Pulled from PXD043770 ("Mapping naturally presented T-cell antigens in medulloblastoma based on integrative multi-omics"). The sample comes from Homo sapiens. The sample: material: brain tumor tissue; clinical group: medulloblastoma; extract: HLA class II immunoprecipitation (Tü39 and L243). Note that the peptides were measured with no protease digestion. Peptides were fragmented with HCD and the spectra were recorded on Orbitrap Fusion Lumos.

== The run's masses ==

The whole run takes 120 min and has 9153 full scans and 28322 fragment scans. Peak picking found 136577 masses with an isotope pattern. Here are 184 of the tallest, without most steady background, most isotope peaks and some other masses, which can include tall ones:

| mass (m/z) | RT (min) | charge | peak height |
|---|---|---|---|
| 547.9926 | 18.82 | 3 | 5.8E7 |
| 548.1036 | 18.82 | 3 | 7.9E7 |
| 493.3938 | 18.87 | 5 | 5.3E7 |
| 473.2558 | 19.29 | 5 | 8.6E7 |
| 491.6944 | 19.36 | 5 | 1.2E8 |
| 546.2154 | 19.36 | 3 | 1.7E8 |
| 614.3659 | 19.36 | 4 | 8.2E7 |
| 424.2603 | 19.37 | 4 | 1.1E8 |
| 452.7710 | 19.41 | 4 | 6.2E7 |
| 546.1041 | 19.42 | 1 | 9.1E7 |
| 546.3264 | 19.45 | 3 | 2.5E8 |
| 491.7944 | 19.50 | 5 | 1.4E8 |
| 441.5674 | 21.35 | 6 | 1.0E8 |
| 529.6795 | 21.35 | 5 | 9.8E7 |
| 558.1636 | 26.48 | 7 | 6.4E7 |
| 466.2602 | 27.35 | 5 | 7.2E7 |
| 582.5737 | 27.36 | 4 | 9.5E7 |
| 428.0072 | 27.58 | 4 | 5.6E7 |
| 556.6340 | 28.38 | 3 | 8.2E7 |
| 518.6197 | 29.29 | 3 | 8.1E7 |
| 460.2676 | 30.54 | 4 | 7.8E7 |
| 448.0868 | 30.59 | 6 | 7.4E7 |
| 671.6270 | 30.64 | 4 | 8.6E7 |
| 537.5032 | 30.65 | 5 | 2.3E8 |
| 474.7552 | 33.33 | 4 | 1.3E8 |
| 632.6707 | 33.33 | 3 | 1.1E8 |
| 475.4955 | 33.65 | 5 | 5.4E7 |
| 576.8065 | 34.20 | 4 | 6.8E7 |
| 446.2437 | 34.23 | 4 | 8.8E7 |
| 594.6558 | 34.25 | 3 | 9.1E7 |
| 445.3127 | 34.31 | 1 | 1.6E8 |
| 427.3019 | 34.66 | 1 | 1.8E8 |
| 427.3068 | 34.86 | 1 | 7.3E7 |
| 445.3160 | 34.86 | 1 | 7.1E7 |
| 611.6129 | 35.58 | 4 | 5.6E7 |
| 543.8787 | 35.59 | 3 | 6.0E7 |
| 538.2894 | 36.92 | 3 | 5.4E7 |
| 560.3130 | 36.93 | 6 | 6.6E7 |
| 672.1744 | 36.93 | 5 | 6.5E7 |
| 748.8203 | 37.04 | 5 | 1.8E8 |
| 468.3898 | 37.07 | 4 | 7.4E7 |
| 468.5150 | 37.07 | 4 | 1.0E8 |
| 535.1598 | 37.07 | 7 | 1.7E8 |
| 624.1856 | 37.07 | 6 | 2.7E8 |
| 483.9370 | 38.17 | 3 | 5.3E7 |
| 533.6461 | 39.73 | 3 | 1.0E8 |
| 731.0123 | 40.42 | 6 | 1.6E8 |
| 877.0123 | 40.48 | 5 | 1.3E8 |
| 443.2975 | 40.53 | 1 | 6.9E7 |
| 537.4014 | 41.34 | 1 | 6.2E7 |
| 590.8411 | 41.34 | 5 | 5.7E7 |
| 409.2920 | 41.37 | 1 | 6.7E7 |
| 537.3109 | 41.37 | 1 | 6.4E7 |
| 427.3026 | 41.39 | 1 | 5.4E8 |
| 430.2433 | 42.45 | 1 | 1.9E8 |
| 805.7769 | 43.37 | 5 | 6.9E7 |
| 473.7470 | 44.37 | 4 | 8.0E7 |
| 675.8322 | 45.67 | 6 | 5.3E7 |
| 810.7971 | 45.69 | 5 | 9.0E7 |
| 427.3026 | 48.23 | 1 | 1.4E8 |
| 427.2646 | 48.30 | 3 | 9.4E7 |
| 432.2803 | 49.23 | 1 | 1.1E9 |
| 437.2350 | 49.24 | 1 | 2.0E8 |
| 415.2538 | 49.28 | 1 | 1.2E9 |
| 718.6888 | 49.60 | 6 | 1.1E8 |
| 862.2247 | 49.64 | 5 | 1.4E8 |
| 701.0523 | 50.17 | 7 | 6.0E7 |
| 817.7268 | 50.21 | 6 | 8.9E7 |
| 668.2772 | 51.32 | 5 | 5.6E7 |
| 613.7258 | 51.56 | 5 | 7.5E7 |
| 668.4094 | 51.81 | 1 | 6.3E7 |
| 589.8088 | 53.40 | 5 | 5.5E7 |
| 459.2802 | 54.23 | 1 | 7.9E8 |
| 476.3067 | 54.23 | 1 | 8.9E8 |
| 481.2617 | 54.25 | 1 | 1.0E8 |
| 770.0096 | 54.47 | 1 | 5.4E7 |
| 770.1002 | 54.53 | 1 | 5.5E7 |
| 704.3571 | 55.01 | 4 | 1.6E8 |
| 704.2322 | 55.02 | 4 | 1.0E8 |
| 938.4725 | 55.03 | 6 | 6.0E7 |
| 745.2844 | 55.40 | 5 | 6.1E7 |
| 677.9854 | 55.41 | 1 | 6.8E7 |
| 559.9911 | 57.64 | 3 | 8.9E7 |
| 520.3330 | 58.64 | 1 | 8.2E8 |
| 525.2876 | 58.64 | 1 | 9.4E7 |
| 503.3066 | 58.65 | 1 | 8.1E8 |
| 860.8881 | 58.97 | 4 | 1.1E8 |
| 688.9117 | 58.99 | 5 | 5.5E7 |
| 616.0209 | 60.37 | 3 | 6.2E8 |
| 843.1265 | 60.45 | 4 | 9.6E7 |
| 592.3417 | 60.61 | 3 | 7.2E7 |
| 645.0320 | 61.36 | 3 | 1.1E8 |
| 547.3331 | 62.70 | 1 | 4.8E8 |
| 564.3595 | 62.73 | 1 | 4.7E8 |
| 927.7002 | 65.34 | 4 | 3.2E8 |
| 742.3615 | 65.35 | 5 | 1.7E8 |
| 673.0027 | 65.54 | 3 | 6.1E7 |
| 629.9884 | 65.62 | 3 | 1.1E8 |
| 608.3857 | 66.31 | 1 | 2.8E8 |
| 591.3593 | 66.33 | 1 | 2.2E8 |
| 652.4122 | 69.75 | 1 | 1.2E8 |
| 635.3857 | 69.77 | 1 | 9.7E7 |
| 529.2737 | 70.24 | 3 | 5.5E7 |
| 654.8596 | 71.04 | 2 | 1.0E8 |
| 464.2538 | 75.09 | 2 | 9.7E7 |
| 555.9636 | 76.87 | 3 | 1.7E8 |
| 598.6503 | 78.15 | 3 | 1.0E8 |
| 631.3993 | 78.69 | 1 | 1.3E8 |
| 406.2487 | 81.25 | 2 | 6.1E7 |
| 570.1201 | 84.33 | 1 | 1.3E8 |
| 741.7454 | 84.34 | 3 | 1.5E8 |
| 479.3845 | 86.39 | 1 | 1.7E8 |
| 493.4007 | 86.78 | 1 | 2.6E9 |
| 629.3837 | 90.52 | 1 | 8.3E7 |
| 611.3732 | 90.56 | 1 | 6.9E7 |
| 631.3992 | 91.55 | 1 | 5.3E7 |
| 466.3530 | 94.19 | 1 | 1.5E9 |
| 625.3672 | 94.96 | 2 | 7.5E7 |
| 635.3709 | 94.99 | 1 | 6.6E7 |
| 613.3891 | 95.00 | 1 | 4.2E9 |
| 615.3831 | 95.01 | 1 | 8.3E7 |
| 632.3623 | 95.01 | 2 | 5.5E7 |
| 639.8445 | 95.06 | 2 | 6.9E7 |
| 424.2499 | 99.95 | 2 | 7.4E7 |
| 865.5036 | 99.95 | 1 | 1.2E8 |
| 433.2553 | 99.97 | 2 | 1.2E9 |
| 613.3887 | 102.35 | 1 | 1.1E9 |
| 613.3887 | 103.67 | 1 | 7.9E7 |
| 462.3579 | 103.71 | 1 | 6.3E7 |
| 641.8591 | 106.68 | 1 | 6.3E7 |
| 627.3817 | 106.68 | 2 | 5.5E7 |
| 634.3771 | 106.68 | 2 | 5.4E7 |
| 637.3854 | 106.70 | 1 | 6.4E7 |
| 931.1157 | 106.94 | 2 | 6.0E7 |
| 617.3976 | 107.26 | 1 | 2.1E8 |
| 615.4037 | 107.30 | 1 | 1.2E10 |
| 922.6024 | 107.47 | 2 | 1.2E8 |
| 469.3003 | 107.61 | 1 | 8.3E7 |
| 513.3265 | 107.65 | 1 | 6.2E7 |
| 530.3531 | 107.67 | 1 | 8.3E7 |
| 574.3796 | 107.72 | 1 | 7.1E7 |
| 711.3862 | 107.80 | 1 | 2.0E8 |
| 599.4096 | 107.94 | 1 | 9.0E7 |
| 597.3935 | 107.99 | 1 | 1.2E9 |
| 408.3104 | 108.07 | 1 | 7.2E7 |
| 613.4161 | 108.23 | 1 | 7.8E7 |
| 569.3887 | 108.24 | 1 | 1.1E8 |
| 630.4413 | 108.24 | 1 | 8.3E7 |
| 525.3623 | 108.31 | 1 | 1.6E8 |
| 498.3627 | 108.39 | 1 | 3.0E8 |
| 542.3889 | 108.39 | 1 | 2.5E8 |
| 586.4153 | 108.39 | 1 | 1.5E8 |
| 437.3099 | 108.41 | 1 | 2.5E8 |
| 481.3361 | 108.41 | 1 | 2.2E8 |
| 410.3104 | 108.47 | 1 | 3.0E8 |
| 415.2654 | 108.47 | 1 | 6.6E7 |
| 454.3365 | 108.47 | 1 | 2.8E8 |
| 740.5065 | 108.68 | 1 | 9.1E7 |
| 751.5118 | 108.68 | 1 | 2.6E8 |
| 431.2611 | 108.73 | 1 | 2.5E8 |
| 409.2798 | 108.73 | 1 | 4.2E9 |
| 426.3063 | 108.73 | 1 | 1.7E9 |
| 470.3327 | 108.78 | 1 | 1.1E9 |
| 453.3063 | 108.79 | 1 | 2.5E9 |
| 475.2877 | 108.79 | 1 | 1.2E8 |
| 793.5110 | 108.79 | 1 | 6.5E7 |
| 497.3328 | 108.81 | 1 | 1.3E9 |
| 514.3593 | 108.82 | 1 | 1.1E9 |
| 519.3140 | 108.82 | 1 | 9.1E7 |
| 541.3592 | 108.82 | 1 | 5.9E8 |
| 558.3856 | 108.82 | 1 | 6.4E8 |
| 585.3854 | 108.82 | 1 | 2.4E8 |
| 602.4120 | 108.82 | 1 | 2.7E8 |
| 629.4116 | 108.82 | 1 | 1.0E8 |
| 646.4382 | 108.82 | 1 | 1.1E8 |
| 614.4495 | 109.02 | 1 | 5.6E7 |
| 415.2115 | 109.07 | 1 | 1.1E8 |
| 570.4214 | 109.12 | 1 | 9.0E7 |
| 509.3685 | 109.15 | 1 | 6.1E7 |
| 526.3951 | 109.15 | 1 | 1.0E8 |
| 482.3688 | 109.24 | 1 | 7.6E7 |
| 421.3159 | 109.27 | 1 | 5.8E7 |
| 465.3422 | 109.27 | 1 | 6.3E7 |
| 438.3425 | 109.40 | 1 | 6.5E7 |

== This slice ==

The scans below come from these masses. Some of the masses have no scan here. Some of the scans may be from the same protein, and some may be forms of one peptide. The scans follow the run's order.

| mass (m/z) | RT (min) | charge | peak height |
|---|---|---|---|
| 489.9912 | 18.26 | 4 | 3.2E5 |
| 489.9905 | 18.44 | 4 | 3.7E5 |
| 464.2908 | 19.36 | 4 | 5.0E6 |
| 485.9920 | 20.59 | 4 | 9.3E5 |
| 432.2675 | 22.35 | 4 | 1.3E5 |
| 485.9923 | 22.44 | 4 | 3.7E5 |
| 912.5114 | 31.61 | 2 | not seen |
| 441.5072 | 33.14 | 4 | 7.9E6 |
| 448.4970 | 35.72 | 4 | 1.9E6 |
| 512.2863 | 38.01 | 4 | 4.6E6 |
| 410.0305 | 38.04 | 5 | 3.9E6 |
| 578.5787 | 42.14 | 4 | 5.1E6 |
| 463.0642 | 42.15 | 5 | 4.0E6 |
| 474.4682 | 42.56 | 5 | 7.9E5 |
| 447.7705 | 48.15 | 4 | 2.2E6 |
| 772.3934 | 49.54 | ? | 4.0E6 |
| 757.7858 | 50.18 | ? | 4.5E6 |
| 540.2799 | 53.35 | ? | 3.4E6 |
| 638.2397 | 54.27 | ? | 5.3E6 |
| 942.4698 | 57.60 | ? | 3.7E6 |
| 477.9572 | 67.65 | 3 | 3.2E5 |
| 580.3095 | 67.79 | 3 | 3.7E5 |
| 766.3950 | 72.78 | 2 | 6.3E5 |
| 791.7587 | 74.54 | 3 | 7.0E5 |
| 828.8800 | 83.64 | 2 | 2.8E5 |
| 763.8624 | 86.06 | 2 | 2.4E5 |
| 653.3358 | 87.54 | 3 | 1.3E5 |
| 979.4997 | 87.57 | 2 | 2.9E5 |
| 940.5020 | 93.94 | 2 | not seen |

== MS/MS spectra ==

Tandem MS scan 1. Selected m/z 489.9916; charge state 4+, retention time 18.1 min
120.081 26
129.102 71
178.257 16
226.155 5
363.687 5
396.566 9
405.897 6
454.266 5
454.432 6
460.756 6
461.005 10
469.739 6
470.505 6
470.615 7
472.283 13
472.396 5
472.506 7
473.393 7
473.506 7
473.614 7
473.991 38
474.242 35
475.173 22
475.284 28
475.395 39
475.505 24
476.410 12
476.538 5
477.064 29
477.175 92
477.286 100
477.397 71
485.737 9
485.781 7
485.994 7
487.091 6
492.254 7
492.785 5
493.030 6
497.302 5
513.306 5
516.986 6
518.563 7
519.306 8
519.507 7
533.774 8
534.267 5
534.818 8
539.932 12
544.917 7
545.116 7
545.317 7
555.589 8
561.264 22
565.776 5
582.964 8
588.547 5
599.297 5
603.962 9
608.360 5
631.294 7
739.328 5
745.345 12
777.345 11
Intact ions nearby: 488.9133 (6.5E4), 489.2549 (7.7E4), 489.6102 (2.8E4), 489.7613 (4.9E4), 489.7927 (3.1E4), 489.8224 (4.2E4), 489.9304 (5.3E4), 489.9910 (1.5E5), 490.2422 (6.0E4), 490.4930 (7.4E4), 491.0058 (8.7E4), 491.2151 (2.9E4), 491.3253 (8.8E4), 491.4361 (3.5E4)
Peaks accounted for:
120.081	imm F
363.687	y_5^2
473.991	precursor-CH4SO^4
474.242	precursor-CH4SO^4 iso1
485.737	precursor-NH3^4
492.254	y_7^2
518.563	y_11^3
533.774	y_8-CH4SO^2
561.264	y_12^3
565.776	y_8^2
599.297	y_9-CH4SO^2
603.962	b_13^3
631.294	y_9^2
745.345	y_11-CH4SO^2
777.345	y_11^2
Possible identities:
1) FKKYEMM[Oxidation]KEHERRE [70%]
2) FKKYEM[Oxidation]MKEHERRE [20%]
The fragments leave the site open.

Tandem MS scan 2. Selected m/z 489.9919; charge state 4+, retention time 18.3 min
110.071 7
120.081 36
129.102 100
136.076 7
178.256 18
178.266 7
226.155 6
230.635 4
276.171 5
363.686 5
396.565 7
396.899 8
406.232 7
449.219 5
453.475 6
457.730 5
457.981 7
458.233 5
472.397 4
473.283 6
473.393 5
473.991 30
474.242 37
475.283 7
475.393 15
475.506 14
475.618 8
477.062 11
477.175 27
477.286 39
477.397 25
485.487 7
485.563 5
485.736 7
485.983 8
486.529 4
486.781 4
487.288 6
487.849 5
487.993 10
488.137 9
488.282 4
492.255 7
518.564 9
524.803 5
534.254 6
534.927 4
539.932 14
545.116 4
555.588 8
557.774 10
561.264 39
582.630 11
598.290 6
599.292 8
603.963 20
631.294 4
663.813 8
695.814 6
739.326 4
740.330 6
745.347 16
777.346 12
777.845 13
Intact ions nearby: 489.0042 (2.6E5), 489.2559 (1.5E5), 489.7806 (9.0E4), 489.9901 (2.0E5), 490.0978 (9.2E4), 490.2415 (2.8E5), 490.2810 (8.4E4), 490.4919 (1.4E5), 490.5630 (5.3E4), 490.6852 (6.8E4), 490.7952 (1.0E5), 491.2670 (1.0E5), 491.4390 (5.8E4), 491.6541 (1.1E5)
Peaks accounted for:
110.071	imm H
120.081	imm F
136.076	imm Y
230.635	y_3^2
276.171	b_2
363.686	y_5^2
473.991	precursor-CH4SO^4
474.242	precursor-CH4SO^4 iso1
485.487	precursor-H2O^4
485.736	precursor-NH3^4
485.983	precursor-NH3^4 iso1
492.255	y_7^2
518.564	y_11^3
557.774	y_8^2
561.264	y_12^3
599.292	y_9-CH4SO^2
603.963	b_13^3
631.294	y_9^2
663.813	y_10-CH4SO^2
695.814	y_10^2
745.347	y_11-CH4SO^2
777.346	y_11^2
777.845	y_11^2 iso1
Possible identities:
1) FKKYEM[Oxidation]MKEHERRE [85%]
2) FKKYEMM[Oxidation]KEHERRE [10%]
The fragments leave the site open.

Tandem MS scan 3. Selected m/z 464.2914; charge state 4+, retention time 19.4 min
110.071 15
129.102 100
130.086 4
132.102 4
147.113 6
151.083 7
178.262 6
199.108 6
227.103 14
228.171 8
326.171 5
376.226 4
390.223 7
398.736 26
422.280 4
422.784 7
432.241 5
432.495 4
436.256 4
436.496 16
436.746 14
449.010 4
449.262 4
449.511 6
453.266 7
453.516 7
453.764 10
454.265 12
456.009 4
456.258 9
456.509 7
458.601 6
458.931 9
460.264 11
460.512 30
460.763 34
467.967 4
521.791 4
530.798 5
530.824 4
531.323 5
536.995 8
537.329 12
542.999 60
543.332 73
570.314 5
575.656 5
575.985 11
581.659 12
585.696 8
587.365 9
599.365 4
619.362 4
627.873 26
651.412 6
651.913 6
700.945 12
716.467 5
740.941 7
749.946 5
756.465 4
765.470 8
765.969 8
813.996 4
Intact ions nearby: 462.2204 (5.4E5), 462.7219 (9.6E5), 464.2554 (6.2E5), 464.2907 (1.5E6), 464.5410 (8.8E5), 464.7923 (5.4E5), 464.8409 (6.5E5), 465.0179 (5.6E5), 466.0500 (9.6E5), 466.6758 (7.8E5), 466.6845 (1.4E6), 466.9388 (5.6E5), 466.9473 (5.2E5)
Peaks accounted for:
129.102	y_1-H2O
130.086	y_1-NH3
147.113	y_1
228.171	b_2
326.171	internal PEV
422.784	y_7^2
436.256	b_4-H2O
454.265	b_4
530.824	y_9^2
542.999	y_14^3
543.332	y_14^3 iso1
585.696	y_15^3
587.365	y_10^2
651.412	y_11^2
651.913	y_11^2 iso1
700.945	y_12^2
716.467	y_6
756.465	y_13-H2O^2
765.470	y_13^2
765.969	y_13^2 iso1
813.996	y_14^2
Possible identities:
1) VKPEVKISEKKKIAEK [99%]

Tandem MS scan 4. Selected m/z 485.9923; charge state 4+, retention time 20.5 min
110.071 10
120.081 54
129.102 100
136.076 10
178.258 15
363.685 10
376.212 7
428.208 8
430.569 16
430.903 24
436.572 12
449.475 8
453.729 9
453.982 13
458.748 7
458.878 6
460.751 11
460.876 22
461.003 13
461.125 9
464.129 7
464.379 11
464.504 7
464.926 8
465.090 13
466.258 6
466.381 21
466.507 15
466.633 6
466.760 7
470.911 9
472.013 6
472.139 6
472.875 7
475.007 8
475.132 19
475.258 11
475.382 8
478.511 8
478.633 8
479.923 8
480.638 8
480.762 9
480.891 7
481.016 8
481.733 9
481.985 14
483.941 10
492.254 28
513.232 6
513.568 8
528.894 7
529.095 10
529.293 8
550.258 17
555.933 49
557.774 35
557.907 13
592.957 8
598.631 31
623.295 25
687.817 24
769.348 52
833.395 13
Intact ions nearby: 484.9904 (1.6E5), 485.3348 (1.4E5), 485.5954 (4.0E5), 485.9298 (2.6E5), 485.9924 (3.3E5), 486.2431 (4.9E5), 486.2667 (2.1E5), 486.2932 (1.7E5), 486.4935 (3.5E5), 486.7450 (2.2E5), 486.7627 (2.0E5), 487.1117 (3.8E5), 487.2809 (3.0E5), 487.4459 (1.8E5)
Relative to scan 2, the neutral mass is about 16.00 Da lighter. Shared peaks include scan 2's y_5^2, y_7^2 and y_8^2. Moved by the same mass, divided by the ion's charge: scan 2's b_13^3 to 598.631, y_9^2 to 623.295, y_10^2 to 687.817, y_11^2 to 769.348, y_11^3 to 513.232.
Peaks accounted for:
110.071	imm H
120.081	imm F
136.076	imm Y
363.685	y_5^2
428.208	y_6^2
458.878	y_10^3
481.733	precursor-NH3^4
481.985	precursor-NH3^4 iso1
492.254	y_7^2
513.232	y_11^3
513.568	y_11^3 iso1
555.933	y_12^3
557.774	y_8^2
598.631	b_13^3
623.295	y_9^2
687.817	y_10^2
769.348	y_11^2
833.395	y_12^2
Possible identities:
1) FKKYEMMKEHERRE [99%]

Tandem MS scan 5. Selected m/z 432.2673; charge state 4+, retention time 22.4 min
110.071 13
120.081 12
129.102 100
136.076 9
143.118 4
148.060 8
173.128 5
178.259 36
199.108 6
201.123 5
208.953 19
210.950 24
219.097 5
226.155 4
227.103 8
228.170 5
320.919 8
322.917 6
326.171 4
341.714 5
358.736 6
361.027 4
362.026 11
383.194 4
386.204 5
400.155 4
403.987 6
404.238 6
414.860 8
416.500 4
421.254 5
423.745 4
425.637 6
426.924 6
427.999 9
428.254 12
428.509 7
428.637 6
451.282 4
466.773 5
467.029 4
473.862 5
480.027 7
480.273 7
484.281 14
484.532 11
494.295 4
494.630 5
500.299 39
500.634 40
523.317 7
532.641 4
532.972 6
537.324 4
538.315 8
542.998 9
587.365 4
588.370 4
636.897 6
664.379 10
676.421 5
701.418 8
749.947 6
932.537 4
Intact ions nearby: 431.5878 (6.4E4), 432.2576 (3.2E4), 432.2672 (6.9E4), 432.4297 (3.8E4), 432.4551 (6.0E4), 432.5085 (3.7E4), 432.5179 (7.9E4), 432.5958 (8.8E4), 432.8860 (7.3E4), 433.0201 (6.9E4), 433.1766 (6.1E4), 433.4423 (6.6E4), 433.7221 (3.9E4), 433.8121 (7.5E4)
Relative to scan 3, the neutral mass is about 128.10 Da lighter. Recurring here: scan 3's b_2. Moved by the same mass, divided by the ion's charge: scan 3's y_6 to 588.370 (y_5 here), y_7^2 to 358.736 (y_6^2 here), y_9^2 to 466.773 (y_8^2 here), y_10^2 to 523.317 (y_9^2 here), y_11^2 to 587.365 (y_10^2 here).
Peaks accounted for:
148.060	y_1
219.097	y_2
228.170	b_2
358.736	y_6^2
466.773	y_8^2
500.299	y_13^3
500.634	y_13^3 iso1
523.317	y_9^2
542.998	y_14^3
587.365	y_10^2
588.370	y_5
636.897	y_11^2
701.418	y_12^2
749.947	y_13^2
932.537	y_8
Possible identities:
1) VKPEVKISEKKKIAE [99%]

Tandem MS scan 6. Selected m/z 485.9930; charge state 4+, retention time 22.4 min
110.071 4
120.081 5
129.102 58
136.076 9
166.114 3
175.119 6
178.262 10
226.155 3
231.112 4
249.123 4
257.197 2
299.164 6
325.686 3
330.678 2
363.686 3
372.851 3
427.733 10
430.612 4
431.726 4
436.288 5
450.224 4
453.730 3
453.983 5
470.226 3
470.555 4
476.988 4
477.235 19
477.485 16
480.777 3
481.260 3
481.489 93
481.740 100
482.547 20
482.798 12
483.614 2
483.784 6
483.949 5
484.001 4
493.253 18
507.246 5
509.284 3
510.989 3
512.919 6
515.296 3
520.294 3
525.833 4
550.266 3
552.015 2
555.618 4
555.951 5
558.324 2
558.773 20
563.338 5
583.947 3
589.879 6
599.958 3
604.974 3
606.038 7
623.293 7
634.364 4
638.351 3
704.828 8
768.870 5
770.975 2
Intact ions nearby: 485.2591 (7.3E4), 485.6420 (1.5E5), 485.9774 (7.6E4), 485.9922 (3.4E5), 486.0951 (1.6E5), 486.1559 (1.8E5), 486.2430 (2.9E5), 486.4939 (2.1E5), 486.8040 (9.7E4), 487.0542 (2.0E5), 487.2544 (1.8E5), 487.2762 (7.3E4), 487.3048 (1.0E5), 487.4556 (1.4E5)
Peaks accounted for:
110.071	imm H
120.081	imm F
136.076	imm Y
166.114	y_2^2
175.119	y_1
249.123	a_2
257.197	internal KK
299.164	y_4^2
363.686	y_5^2
372.851	y_8^3
427.733	y_6^2
453.730	y_13^4
453.983	y_13^4 iso1
481.489	precursor-H2O^4
481.740	precursor-NH3^4
493.253	y_7^2
512.919	y_11^3
515.296	b_4-H2O
555.618	y_12^3
555.951	y_12^3 iso1
558.773	y_8^2
623.293	y_9^2
704.828	y_10^2
768.870	y_11^2
Possible identities:
1) EFKKYEMMKEHERR [99%]

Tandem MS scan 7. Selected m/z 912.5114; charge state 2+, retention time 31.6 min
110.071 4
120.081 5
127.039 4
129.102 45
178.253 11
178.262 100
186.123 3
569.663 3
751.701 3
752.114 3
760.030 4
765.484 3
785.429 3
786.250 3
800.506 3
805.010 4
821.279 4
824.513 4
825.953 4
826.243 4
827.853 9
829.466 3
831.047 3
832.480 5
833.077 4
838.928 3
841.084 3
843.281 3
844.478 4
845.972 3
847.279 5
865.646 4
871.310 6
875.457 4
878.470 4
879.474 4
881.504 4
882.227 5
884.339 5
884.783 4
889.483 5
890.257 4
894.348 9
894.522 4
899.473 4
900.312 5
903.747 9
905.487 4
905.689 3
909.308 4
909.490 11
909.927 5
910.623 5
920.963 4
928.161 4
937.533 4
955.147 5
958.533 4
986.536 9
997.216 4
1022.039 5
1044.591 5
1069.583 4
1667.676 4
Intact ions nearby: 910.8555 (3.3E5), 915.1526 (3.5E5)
Peaks accounted for: nothing assigned
Possible identities: no peptide assigned

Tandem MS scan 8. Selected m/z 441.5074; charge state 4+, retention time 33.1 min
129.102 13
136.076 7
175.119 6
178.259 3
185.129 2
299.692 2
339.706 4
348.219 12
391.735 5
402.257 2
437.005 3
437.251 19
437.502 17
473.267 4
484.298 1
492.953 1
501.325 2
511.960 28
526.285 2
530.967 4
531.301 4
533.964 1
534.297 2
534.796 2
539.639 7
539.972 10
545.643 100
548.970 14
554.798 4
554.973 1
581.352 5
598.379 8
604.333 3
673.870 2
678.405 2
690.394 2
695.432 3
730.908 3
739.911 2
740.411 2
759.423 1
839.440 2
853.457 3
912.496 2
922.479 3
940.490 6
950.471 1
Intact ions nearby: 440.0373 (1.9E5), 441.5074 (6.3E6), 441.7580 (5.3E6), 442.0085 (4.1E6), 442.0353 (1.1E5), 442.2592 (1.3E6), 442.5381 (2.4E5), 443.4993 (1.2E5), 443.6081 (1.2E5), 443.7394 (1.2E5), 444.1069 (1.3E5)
Peaks accounted for:
136.076	imm Y
175.119	y_1
299.692	y_5^2
339.706	y_6-NH3^2
348.219	y_6^2
391.735	y_7^2
402.257	y_3
437.005	precursor-H2O^4
437.251	precursor-NH3^4
437.502	precursor-NH3^4 iso1
473.267	y_8^2
484.298	y_4-NH3
492.953	y_12^3
501.325	y_4
511.960	y_13^3
526.285	b_9-NH3^2
534.796	b_9^2
545.643	y_14^3
554.798	y_9^2
581.352	y_5-NH3
598.379	y_5
604.333	y_10^2
673.870	y_11-NH3^2
678.405	y_6-NH3
695.432	y_6
Possible identities:
1) KTGIRVYYSPPVARR [99%]

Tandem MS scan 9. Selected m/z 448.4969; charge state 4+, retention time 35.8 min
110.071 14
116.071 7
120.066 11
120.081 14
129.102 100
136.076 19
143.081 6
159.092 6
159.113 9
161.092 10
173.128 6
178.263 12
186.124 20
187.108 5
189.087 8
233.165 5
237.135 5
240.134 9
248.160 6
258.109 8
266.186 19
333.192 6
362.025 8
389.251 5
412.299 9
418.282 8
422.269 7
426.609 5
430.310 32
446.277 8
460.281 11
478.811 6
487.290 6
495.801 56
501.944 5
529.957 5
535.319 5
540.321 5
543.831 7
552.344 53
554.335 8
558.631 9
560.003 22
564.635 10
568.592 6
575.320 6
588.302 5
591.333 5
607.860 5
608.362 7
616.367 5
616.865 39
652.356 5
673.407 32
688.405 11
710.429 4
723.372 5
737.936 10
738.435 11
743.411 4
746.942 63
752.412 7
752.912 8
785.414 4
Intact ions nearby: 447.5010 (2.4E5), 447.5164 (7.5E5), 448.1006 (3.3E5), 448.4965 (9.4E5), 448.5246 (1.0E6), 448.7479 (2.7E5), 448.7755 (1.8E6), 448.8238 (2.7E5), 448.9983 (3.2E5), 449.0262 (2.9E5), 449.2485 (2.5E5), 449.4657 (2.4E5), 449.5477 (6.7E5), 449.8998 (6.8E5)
Peaks accounted for:
110.071	imm H
116.071	y_2-NH3^2
120.066	y_1
136.076	imm Y
159.113	a_2
187.108	b_2
237.135	y_4-NH3^2
248.160	y_2
501.944	y_13^3
564.635	y_15^3
588.302	y_10^2
591.333	y_5
616.367	b_6
652.356	y_11^2
743.411	y_13-H2O^2
752.412	y_13^2
752.912	y_13^2 iso1
785.414	y_7
Possible identities:
1) VSTSLKVYQGHTLEKT [99%]

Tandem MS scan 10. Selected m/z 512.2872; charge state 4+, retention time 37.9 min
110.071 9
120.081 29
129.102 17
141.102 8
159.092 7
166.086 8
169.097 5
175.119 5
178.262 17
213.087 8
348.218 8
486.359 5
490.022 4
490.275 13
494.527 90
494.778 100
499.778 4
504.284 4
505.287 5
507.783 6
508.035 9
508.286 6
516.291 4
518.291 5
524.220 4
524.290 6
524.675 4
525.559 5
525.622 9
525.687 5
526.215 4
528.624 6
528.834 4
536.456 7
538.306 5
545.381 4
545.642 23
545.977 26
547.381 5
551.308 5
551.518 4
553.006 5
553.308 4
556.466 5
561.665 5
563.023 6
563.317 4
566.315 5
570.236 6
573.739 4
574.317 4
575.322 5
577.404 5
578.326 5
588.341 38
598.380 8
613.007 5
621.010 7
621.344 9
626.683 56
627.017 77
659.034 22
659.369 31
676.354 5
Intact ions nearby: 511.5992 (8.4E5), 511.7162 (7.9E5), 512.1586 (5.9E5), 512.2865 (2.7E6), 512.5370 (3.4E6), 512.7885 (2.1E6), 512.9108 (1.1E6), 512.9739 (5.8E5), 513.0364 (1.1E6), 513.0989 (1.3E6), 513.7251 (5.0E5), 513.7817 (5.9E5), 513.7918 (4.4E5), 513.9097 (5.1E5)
Compared with scan 8, this peptide measures about 283.12 Da heavier. Recurring here: scan 8's y_1, y_5, y_6^2 and y_14^3. Moved by the same mass, divided by the ion's charge: that scan's b_9^2 to 676.354 (b_12^2 here).
Peaks accounted for:
141.102	a_2
169.097	b_2
175.119	y_1
348.218	y_6^2
494.527	y_17^4
494.778	y_17^4 iso1
507.783	precursor-H2O^4
508.035	precursor-H2O^4 iso1
508.286	precursor-H2O^4 iso2
545.642	y_14^3
545.977	y_14^3 iso1
551.308	b_10^2
588.341	y_15^3
598.380	y_5
626.683	y_16^3
627.017	y_16^3 iso1
659.034	y_17^3
659.369	y_17^3 iso1
676.354	b_12^2
Possible identities:
1) APDKTGIRVYYSPPVARR [90%]

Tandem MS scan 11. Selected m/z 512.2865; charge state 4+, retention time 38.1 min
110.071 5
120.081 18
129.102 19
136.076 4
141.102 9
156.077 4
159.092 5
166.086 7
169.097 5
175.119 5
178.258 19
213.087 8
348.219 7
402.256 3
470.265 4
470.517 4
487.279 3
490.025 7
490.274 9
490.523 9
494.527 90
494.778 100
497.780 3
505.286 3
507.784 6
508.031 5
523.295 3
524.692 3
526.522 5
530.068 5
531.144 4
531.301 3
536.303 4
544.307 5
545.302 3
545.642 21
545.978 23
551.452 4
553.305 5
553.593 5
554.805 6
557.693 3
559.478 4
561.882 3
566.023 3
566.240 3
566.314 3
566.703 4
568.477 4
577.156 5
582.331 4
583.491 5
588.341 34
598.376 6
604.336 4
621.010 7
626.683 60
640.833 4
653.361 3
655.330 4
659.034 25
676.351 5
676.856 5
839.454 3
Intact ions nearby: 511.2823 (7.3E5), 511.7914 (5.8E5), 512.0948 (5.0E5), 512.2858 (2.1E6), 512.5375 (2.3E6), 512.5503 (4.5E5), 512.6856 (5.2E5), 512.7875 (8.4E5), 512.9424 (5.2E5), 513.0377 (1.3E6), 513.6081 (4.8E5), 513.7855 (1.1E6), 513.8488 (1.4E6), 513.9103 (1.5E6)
The same precursor as scan 10 and at about the same time. Shared peaks include scan 10's y_1, y_5, y_6^2, y_14^3, y_15^3, y_16^3, y_17^3 and y_17^4.
Peaks accounted for:
136.076	imm Y
141.102	a_2
169.097	b_2
175.119	y_1
348.219	y_6^2
402.256	y_3
470.265	y_16^4
470.517	y_16^4 iso1
494.527	y_17^4
494.778	y_17^4 iso1
507.784	precursor-H2O^4
508.031	precursor-NH3^4
545.642	y_14^3
545.978	y_14^3 iso1
588.341	y_15^3
598.376	y_5
604.336	y_10^2
626.683	y_16^3
659.034	y_17^3
676.351	b_12^2
676.856	b_12^2 iso1
Possible identities:
1) APDKTGIRVYYSPPVARR [99%]

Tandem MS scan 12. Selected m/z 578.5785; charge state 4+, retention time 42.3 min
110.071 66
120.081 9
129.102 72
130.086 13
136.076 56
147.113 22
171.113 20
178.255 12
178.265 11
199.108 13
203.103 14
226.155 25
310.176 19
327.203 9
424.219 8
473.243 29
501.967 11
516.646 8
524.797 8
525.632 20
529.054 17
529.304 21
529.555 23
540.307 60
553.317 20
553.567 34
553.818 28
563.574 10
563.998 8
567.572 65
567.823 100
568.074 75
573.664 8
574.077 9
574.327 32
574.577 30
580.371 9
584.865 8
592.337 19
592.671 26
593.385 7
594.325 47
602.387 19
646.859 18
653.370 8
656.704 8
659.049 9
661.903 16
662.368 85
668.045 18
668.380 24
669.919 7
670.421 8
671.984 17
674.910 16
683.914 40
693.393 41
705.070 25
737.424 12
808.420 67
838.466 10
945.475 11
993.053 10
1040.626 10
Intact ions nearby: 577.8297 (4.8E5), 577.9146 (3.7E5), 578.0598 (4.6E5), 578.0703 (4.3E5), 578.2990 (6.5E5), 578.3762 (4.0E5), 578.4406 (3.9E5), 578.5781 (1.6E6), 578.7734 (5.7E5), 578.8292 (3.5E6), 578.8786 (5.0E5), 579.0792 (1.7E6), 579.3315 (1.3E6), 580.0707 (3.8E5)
Peaks accounted for:
110.071	imm H
129.102	y_1-H2O
130.086	y_1-NH3
136.076	imm Y
147.113	y_1
171.113	a_2
199.108	b_2
226.155	internal PK
310.176	y_2
327.203	b_3
424.219	y_3
473.243	y_8^2
501.967	b_13^3
529.054	y_18^4
529.304	y_18^4 iso1
529.555	y_18^4 iso2
540.307	b_14^3
553.317	y_19^4
553.567	y_19^4 iso1
553.818	y_19^4 iso2
574.077	precursor-H2O^4
574.327	precursor-NH3^4
574.577	precursor-NH3^4 iso1
592.337	b_16^3
592.671	b_16^3 iso1
594.325	y_5
602.387	b_11^2
662.368	y_17^3
668.045	b_18^3
668.380	b_18^3 iso1
674.910	b_12-H2O^2
683.914	b_12^2
693.393	y_6
705.070	y_18^3
737.424	y_19^3
808.420	y_7
945.475	y_8
993.053	y_17^2
Possible identities:
1) TPKPKRPAILTYHDVGLNYK [99%]

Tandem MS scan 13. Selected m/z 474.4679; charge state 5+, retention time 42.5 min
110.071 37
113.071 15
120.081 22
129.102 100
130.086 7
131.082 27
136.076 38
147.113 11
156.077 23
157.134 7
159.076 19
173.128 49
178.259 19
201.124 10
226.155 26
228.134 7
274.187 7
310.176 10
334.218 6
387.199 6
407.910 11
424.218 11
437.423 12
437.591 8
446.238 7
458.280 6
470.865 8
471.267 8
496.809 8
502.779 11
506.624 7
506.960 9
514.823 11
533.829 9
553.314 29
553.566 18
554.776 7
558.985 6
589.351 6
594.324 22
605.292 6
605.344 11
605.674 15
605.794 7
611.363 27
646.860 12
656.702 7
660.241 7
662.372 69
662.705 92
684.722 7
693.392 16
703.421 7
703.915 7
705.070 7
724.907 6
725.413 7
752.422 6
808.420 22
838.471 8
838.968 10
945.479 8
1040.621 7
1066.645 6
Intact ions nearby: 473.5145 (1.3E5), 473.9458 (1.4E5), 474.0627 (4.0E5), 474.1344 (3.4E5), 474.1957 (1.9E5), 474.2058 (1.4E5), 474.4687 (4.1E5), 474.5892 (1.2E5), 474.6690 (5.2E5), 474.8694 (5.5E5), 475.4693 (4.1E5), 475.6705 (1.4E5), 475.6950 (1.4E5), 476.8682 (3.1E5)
Against scan 12, this peptide measures about 57.02 Da heavier. Recurring here: scan 12's y_2, y_3, y_5, y_6, y_7, y_8, y_17^3 and y_18^3.
Peaks accounted for:
110.071	imm H
129.102	y_1-H2O
130.086	y_1-NH3
131.082	a_2
136.076	imm Y
147.113	y_1
159.076	b_2
228.134	a_3
310.176	y_2
424.218	y_3
458.280	b_9-H2O^2
470.865	precursor-H2O^5
514.823	b_10-H2O^2
554.776	y_9^2
594.324	y_5
662.372	y_17^3
662.705	y_17^3 iso1
693.392	y_6
703.421	b_13-H2O^2
703.915	b_13-NH3^2
705.070	y_18^3
808.420	y_7
838.471	b_15^2
838.968	b_15^2 iso1
945.479	y_8
Possible identities:
1) GTPKPKRPAILTYHDVGLNYK [99%]

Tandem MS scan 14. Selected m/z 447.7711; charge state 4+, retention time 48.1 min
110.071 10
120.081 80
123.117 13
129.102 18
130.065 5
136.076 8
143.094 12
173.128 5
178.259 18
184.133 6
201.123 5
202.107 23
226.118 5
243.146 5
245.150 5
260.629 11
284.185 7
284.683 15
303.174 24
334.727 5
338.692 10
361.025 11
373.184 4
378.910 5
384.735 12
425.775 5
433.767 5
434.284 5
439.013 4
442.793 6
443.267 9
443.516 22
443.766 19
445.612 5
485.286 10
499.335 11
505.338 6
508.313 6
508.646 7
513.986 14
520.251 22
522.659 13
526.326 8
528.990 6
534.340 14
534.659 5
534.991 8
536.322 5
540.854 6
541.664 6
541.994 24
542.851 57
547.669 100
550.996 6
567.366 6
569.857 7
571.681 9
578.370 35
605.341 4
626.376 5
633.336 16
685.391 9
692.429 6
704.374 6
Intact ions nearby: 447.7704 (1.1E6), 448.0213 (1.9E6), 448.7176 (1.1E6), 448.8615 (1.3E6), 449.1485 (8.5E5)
Peaks accounted for:
120.081	imm F
173.128	internal SI-CO
201.123	internal SI
260.629	b_4^2
373.184	internal TRD
434.284	y_8-NH3^2
442.793	y_8^2
443.267	precursor-H2O^4
443.516	precursor-NH3^4
443.766	precursor-NH3^4 iso1
499.335	y_9^2
513.986	y_14^3
520.251	b_4
534.340	y_10-NH3^2
542.851	y_10^2
547.669	y_15^3
569.857	y_11-NH3^2
571.681	b_15^3
578.370	y_11^2
605.341	a_5
633.336	b_5
692.429	y_13^2
704.374	b_6
Possible identities:
1) FTRDLASIARLRIAKG [99%]

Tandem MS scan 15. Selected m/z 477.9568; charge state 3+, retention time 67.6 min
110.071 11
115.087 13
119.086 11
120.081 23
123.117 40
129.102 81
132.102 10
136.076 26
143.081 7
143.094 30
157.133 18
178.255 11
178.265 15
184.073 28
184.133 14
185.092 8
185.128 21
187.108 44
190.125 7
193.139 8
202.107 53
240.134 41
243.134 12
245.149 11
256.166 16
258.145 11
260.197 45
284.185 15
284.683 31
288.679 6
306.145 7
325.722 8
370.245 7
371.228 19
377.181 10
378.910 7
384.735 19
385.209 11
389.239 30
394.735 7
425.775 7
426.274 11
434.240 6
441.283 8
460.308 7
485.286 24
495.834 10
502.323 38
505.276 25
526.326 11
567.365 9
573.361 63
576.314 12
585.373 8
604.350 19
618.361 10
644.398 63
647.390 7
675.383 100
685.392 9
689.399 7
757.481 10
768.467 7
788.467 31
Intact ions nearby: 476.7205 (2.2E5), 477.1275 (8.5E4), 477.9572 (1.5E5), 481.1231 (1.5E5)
Peaks accounted for:
132.102	y_1
136.076	imm Y
256.166	internal AAL
260.197	y_2
306.145	internal AYA
370.245	b_4
371.228	y_3-H2O
377.181	internal AYAA
385.209	internal AALE
389.239	y_3
394.735	b_8^2
434.240	internal AKAY
502.323	y_4
573.361	y_5
604.350	b_6
644.398	y_6
647.390	a_7
675.383	b_7
757.481	y_7
788.467	b_8
Possible identities:
1) VAKAYAALAALEKL [99%]

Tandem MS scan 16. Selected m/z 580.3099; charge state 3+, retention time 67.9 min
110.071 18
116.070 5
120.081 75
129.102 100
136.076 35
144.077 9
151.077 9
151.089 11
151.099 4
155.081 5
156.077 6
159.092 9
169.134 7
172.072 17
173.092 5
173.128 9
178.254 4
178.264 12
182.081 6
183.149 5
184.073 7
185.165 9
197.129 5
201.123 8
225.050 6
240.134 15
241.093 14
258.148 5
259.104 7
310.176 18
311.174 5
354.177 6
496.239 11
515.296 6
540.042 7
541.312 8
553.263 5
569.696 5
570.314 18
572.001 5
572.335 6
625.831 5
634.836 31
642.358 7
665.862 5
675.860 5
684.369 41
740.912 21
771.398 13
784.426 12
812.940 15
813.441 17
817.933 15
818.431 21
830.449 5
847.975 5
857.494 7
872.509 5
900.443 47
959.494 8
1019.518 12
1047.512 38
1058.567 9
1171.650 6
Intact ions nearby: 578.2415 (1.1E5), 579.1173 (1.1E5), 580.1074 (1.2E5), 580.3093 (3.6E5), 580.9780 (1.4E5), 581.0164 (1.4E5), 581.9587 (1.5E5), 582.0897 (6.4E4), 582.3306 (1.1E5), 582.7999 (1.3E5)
Peaks accounted for:
120.081	imm F
136.076	imm Y
144.077	a_2
172.072	b_2
182.081	y_1
241.093	b_3-H2O
259.104	b_3
310.176	y_2
354.177	b_4-H2O
496.239	y_4
570.314	y_9^2
625.831	y_10-H2O^2
634.836	y_10^2
675.860	y_11-NH3^2
684.369	y_11^2
740.912	y_12^2
784.426	y_13^2
812.940	y_14^2
813.441	y_14^2 iso1
Possible identities:
1) NGSLVEIRNFLGEKY [99%]

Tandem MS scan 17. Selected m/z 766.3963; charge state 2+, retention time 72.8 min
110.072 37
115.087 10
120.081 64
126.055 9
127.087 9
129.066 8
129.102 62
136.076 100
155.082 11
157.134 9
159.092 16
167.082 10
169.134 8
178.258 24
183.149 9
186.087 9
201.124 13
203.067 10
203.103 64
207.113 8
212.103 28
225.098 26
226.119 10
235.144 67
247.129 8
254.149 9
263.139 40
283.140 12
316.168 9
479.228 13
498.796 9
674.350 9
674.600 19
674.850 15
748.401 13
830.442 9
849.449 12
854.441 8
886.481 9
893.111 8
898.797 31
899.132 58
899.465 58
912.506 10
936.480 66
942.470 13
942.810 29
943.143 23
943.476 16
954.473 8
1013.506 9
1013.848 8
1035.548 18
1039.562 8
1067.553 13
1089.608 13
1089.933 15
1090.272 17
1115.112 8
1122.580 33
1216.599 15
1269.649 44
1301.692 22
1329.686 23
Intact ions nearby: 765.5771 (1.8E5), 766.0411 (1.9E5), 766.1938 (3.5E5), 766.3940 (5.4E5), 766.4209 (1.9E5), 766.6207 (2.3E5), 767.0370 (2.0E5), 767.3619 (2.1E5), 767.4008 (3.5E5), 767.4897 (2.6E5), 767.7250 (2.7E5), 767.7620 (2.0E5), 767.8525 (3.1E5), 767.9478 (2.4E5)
Peaks accounted for:
120.081	imm F
136.076	imm Y
203.103	y_2
235.144	a_2
263.139	b_2
479.228	b_4-H2O
748.401	y_6
849.449	y_7
936.480	y_8
1035.548	y_9
1122.580	y_10
1216.599	b_10
1269.649	y_11
1301.692	a_11
1329.686	b_11
Possible identities:
1) YVFSVSTFRELPS [99%]

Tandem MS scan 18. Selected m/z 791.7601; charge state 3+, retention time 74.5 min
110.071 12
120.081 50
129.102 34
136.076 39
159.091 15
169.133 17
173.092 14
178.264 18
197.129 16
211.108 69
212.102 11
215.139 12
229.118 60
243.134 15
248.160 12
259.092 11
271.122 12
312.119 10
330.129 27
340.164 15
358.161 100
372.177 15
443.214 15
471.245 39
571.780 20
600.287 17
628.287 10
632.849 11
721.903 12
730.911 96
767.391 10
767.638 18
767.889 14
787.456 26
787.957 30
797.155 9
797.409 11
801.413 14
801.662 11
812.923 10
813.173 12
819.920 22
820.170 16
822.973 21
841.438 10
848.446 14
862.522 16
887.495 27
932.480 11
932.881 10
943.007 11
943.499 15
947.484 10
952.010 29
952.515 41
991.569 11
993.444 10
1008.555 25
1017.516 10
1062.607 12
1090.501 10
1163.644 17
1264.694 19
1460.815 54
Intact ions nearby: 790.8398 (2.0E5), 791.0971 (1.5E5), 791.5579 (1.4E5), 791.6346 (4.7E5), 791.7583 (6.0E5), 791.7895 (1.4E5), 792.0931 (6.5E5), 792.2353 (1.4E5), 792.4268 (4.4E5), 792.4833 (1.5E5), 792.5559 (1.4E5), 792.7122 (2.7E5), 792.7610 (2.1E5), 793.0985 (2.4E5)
Peaks accounted for:
129.102	y_1-H2O
169.133	internal PV-CO
173.092	internal TA
197.129	internal PV
211.108	b_2-H2O
215.139	internal EL-CO
229.118	b_2
243.134	internal EL
248.160	y_2
259.092	internal EE
312.119	internal EEA-H2O
330.129	internal EEA
358.161	b_3
372.177	internal ELE
443.214	internal LEEA
471.245	b_4
600.287	b_5
632.849	y_12^2
721.903	y_14-H2O^2
730.911	y_14^2
787.456	y_15^2
787.957	y_15^2 iso1
822.973	y_16^2
862.522	y_8
887.495	y_17^2
943.007	y_18-H2O^2
943.499	y_18-NH3^2
952.010	y_18^2
952.515	y_18^2 iso1
991.569	y_9
1008.555	y_19^2
1062.607	y_10
1163.644	y_11
1264.694	y_12
1460.815	y_14
Possible identities:
1) [Acetyl]-SVELEEALPVTTAEGMAKKVTK [99%]

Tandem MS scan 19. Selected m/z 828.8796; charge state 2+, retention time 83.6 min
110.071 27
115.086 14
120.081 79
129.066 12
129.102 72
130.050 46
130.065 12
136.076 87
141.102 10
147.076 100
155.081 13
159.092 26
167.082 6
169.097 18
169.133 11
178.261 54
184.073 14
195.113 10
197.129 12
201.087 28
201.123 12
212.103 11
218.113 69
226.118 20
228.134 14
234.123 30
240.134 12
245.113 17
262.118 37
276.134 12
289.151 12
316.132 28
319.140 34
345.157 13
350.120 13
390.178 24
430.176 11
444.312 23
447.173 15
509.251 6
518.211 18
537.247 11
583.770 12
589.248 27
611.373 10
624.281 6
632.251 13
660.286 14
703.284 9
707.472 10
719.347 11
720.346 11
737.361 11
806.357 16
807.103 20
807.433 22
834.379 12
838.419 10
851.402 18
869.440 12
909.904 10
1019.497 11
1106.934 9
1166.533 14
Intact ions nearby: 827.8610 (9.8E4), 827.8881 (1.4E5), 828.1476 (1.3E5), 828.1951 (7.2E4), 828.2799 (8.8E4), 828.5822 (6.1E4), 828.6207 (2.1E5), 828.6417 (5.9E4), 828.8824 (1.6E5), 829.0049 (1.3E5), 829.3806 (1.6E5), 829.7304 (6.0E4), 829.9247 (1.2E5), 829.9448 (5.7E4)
Peaks accounted for:
120.081	imm F
129.066	y_1-H2O
130.050	y_1-NH3
141.102	internal PA-CO
147.076	y_1
169.097	internal PA
201.087	y_2-NH3
201.123	internal SI
212.103	internal NP
218.113	y_2
228.134	internal IN
234.123	a_2
262.118	b_2
276.134	internal FGA
289.151	y_3
316.132	internal PAM[Oxidation]
319.140	b_3
345.157	internal MAAA
350.120	internal AM[Oxidation]M
390.178	b_4
430.176	internal NPAM[Oxidation]
447.173	internal PAM[Oxidation]M
509.251	a_5
518.211	internal PAM[Oxidation]MA
537.247	b_5
589.248	internal PAM[Oxidation]MAA
624.281	b_6
719.347	b_7-H2O
737.361	b_7
806.357	y_8
834.379	b_8-NH3
851.402	b_8
1019.497	b_10
1166.533	b_11
Possible identities:
1) NFGAFSINPAM[Oxidation]MAAAQ [98%]

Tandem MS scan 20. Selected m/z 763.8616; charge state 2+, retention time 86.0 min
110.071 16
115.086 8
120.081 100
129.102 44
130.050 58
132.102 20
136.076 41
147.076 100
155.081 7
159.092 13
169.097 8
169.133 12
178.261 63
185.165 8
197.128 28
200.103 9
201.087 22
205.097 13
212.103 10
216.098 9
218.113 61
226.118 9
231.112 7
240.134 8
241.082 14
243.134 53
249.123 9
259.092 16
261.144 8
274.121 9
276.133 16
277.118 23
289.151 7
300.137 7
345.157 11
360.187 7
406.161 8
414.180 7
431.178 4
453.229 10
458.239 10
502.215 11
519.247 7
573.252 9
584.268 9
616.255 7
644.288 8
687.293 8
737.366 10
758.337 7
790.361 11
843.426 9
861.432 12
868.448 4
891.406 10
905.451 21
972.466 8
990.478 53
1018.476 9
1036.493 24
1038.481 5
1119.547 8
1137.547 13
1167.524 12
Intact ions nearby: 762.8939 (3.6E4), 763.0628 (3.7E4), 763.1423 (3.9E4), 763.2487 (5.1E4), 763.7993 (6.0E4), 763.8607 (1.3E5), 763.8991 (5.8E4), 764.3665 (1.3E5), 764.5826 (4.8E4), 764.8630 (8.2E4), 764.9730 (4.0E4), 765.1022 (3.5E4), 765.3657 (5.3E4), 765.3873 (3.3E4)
Relative to scan 19, this peptide measures about 130.04 Da lighter. The peaks in common include scan 19's y_1, y_2 and y_3. Moved by the same mass: that scan's b_11 to 1036.493 (b_10 here).
Peaks accounted for:
120.081	imm F
130.050	y_1-NH3
147.076	y_1
169.097	internal PA
200.103	y_2-H2O
201.087	y_2-NH3
205.097	b_2
212.103	internal NP
218.113	y_2
274.121	internal MAA
276.133	b_3
289.151	y_3
300.137	internal PAM
345.157	internal MAAA
360.187	y_4
414.180	internal NPAM
431.178	internal PAMM
502.215	internal PAMMA
573.252	internal PAMMAA
737.366	b_7
790.361	y_8
905.451	b_9
1018.476	b_10-H2O
1036.493	b_10
1167.524	b_11
Possible identities:
1) FGAFSINPAMMAAAQ [99%]

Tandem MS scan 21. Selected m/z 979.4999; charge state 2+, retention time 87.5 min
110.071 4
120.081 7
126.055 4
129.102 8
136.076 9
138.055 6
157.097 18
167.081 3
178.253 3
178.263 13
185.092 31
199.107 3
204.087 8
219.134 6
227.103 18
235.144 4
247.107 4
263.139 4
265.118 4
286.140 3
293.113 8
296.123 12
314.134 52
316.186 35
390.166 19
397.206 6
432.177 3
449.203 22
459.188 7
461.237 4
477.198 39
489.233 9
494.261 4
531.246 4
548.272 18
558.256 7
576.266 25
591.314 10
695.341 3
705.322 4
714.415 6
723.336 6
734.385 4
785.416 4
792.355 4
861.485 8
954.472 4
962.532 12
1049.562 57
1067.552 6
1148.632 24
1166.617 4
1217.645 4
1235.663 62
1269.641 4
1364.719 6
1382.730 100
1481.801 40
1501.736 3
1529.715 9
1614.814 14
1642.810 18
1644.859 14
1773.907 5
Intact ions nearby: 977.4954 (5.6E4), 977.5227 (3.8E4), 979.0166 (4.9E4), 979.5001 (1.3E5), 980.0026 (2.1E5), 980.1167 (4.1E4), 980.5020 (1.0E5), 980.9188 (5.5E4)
Peaks accounted for:
120.081	imm F
136.076	imm Y
157.097	a_2
167.081	b_2-H2O
185.092	b_2
199.107	internal PE-CO
219.134	y_2
227.103	internal PE
235.144	internal YV-CO
263.139	internal YV
265.118	internal EY-CO
286.140	a_3
293.113	internal EY
296.123	b_3-H2O
314.134	b_3
316.186	y_3
390.166	internal PEY
449.203	a_4
459.188	b_4-H2O
477.198	b_4
489.233	internal PEYV
548.272	a_5
558.256	b_5-H2O
576.266	b_5
695.341	a_6
705.322	b_6-H2O
714.415	y_6
723.336	b_6
792.355	b_7-H2O
861.485	y_7
962.532	y_8
1049.562	y_9
1148.632	y_10
1217.645	y_11-H2O
1235.663	y_11
1364.719	y_12-H2O
1382.730	y_12
1481.801	y_13
1501.736	a_13
1529.715	b_13
1614.814	a_14
1642.810	b_14
1644.859	y_14
1773.907	y_15
Possible identities:
1) SPEYVFSVSTFRELPSL [99%]

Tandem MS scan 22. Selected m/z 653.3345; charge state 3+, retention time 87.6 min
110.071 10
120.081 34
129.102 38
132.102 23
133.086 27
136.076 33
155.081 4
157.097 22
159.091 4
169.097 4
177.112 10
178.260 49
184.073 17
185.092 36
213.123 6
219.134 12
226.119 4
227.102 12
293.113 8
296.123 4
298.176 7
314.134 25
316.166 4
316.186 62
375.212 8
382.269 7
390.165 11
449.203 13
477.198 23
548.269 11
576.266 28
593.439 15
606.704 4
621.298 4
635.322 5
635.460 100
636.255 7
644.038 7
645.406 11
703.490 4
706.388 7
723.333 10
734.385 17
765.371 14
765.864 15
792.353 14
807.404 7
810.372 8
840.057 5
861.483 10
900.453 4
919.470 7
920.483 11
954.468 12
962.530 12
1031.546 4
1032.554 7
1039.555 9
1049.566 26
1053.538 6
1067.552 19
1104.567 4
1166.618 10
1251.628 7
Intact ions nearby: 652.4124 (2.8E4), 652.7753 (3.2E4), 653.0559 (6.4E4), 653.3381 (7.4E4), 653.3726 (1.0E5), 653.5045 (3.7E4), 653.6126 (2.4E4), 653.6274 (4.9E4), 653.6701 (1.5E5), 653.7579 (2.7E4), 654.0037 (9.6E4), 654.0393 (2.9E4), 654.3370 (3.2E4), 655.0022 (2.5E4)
The same neutral mass as scan 21, at another charge and at about the same time. Shared peaks include scan 21's b_4, b_5, b_6, y_2, y_3, y_7, y_8 and y_9.
Peaks accounted for:
120.081	imm F
132.102	y_1
136.076	imm Y
157.097	a_2
185.092	b_2
219.134	y_2
227.102	internal PE
293.113	internal EY
296.123	b_3-H2O
298.176	y_3-H2O
314.134	b_3
316.186	y_3
390.165	internal PEY
449.203	a_4
477.198	b_4
548.269	a_5
576.266	b_5
723.333	b_6
765.371	b_13^2
792.353	b_7-H2O
810.372	b_7
861.483	y_7
962.530	y_8
1031.546	y_9-H2O
1049.566	y_9
Possible identities:
1) SPEYVFSVSTFRELPSL [99%]

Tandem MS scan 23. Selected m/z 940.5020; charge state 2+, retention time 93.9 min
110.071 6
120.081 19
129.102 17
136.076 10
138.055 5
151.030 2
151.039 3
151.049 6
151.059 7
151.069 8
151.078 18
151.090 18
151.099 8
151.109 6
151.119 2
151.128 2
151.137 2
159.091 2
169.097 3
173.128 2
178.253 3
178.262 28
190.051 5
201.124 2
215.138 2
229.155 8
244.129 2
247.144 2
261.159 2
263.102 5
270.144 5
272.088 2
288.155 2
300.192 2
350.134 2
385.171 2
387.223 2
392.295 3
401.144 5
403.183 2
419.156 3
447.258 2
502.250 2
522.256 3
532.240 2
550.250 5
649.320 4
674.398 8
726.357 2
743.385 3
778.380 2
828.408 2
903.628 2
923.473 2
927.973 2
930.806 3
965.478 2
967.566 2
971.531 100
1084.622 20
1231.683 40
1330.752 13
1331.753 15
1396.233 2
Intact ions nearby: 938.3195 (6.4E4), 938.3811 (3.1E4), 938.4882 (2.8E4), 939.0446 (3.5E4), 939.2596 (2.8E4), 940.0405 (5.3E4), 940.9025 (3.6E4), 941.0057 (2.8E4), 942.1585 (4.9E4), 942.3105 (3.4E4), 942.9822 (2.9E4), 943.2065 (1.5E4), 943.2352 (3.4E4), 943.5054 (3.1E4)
Peaks accounted for:
120.081	imm F
169.097	internal PA
173.128	internal SL-CO
201.124	internal SL
229.155	y_2
247.144	internal VF
261.159	internal FI
263.102	b_2
270.144	internal SSL-H2O
288.155	internal SSL
300.192	y_3
350.134	b_3
387.223	internal SSLV
403.183	internal DSSL
419.156	b_4-H2O
447.258	internal SLVF
522.256	a_5
532.240	b_5-H2O
550.250	b_5
649.320	b_6
674.398	y_6
778.380	b_7-H2O
971.531	y_9
1084.622	y_10
1231.683	y_11
1330.752	y_12
1331.753	y_12 iso1
Possible identities:
1) FDSSLVFIPAEFRAAPL [99%]

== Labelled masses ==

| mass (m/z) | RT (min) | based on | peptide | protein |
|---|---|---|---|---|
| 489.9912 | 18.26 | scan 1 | FKKYEMM[Oxidation]KEHERRE (site uncertain) | NUCB2 |
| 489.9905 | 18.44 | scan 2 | FKKYEM[Oxidation]MKEHERRE (site uncertain) | NUCB2 |
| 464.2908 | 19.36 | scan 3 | VKPEVKISEKKKIAEK | EIF3J |
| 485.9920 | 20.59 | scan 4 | FKKYEMMKEHERRE | NUCB2 |
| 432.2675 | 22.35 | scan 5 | VKPEVKISEKKKIAE | EIF3J |
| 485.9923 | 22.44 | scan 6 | EFKKYEMMKEHERR | NUCB2 |
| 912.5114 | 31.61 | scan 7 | no label | - |
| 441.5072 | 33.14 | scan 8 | KTGIRVYYSPPVARR | MTCL2 |
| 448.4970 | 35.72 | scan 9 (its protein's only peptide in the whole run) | VSTSLKVYQGHTLEKT | MGAT4A (rests on one peptide) |
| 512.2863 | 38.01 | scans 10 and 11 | APDKTGIRVYYSPPVARR | MTCL2 |
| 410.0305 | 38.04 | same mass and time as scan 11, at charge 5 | APDKTGIRVYYSPPVARR | MTCL2 |
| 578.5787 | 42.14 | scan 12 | TPKPKRPAILTYHDVGLNYK | NDRG2 |
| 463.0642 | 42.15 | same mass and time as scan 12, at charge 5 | TPKPKRPAILTYHDVGLNYK | NDRG2 |
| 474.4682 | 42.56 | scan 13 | GTPKPKRPAILTYHDVGLNYK | NDRG2 |
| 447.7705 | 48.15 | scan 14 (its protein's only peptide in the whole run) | FTRDLASIARLRIAKG | THBS1 (rests on one peptide) |
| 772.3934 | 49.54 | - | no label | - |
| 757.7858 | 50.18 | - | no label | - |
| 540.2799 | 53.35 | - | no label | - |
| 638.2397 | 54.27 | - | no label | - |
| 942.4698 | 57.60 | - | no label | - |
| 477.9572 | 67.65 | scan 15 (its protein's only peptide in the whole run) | VAKAYAALAALEKL | ILF3 (rests on one peptide) |
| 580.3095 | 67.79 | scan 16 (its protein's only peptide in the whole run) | NGSLVEIRNFLGEKY | RPL9 (rests on one peptide) |
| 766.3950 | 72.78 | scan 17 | YVFSVSTFRELPS | COL6A3 |
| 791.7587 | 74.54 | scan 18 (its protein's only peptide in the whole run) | [Acetyl]-SVELEEALPVTTAEGMAKKVTK | H1-10 (rests on one peptide) |
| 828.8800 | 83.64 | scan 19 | NFGAFSINPAM[Oxidation]MAAAQ | TARDBP |
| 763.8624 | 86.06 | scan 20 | FGAFSINPAMMAAAQ | TARDBP |
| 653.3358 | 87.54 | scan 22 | SPEYVFSVSTFRELPSL | COL6A3 |
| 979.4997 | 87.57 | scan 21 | SPEYVFSVSTFRELPSL | COL6A3 |
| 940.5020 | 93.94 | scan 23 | FDSSLVFIPAEFRAAPL | COL6A3 |

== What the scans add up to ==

- Scans 1, 2, 4 and 6: 2 peptides of Nucleobindin-2 (NUCB2, P80303). These scans cover residues 176-190 of its 420 residues.
- Scans 3 and 5: 2 peptides of Eukaryotic translation initiation factor 3 subunit J (EIF3J, O75822). These scans cover residues 65-80 of its 258 residues.
- Scans 8, 10 and 11: 2 peptides of Microtubule cross-linking factor 2 (MTCL2, O94964). These scans cover residues 1244-1261 of its 1661 residues.
- Scans 12 and 13: 2 peptides of Protein NDRG2 (NDRG2, Q9UN36). These scans cover residues 56-76 of its 371 residues.
- Scans 17, 21, 22 and 23: 3 peptides of Collagen alpha-3(VI) chain (COL6A3, P12111). These scans cover residues 597-613 and 1384-1400 of its 3177 residues.
- Scans 19 and 20: 2 peptides of TAR DNA-binding protein 43 (TARDBP, Q13148). These scans cover residues 312-327 of its 414 residues.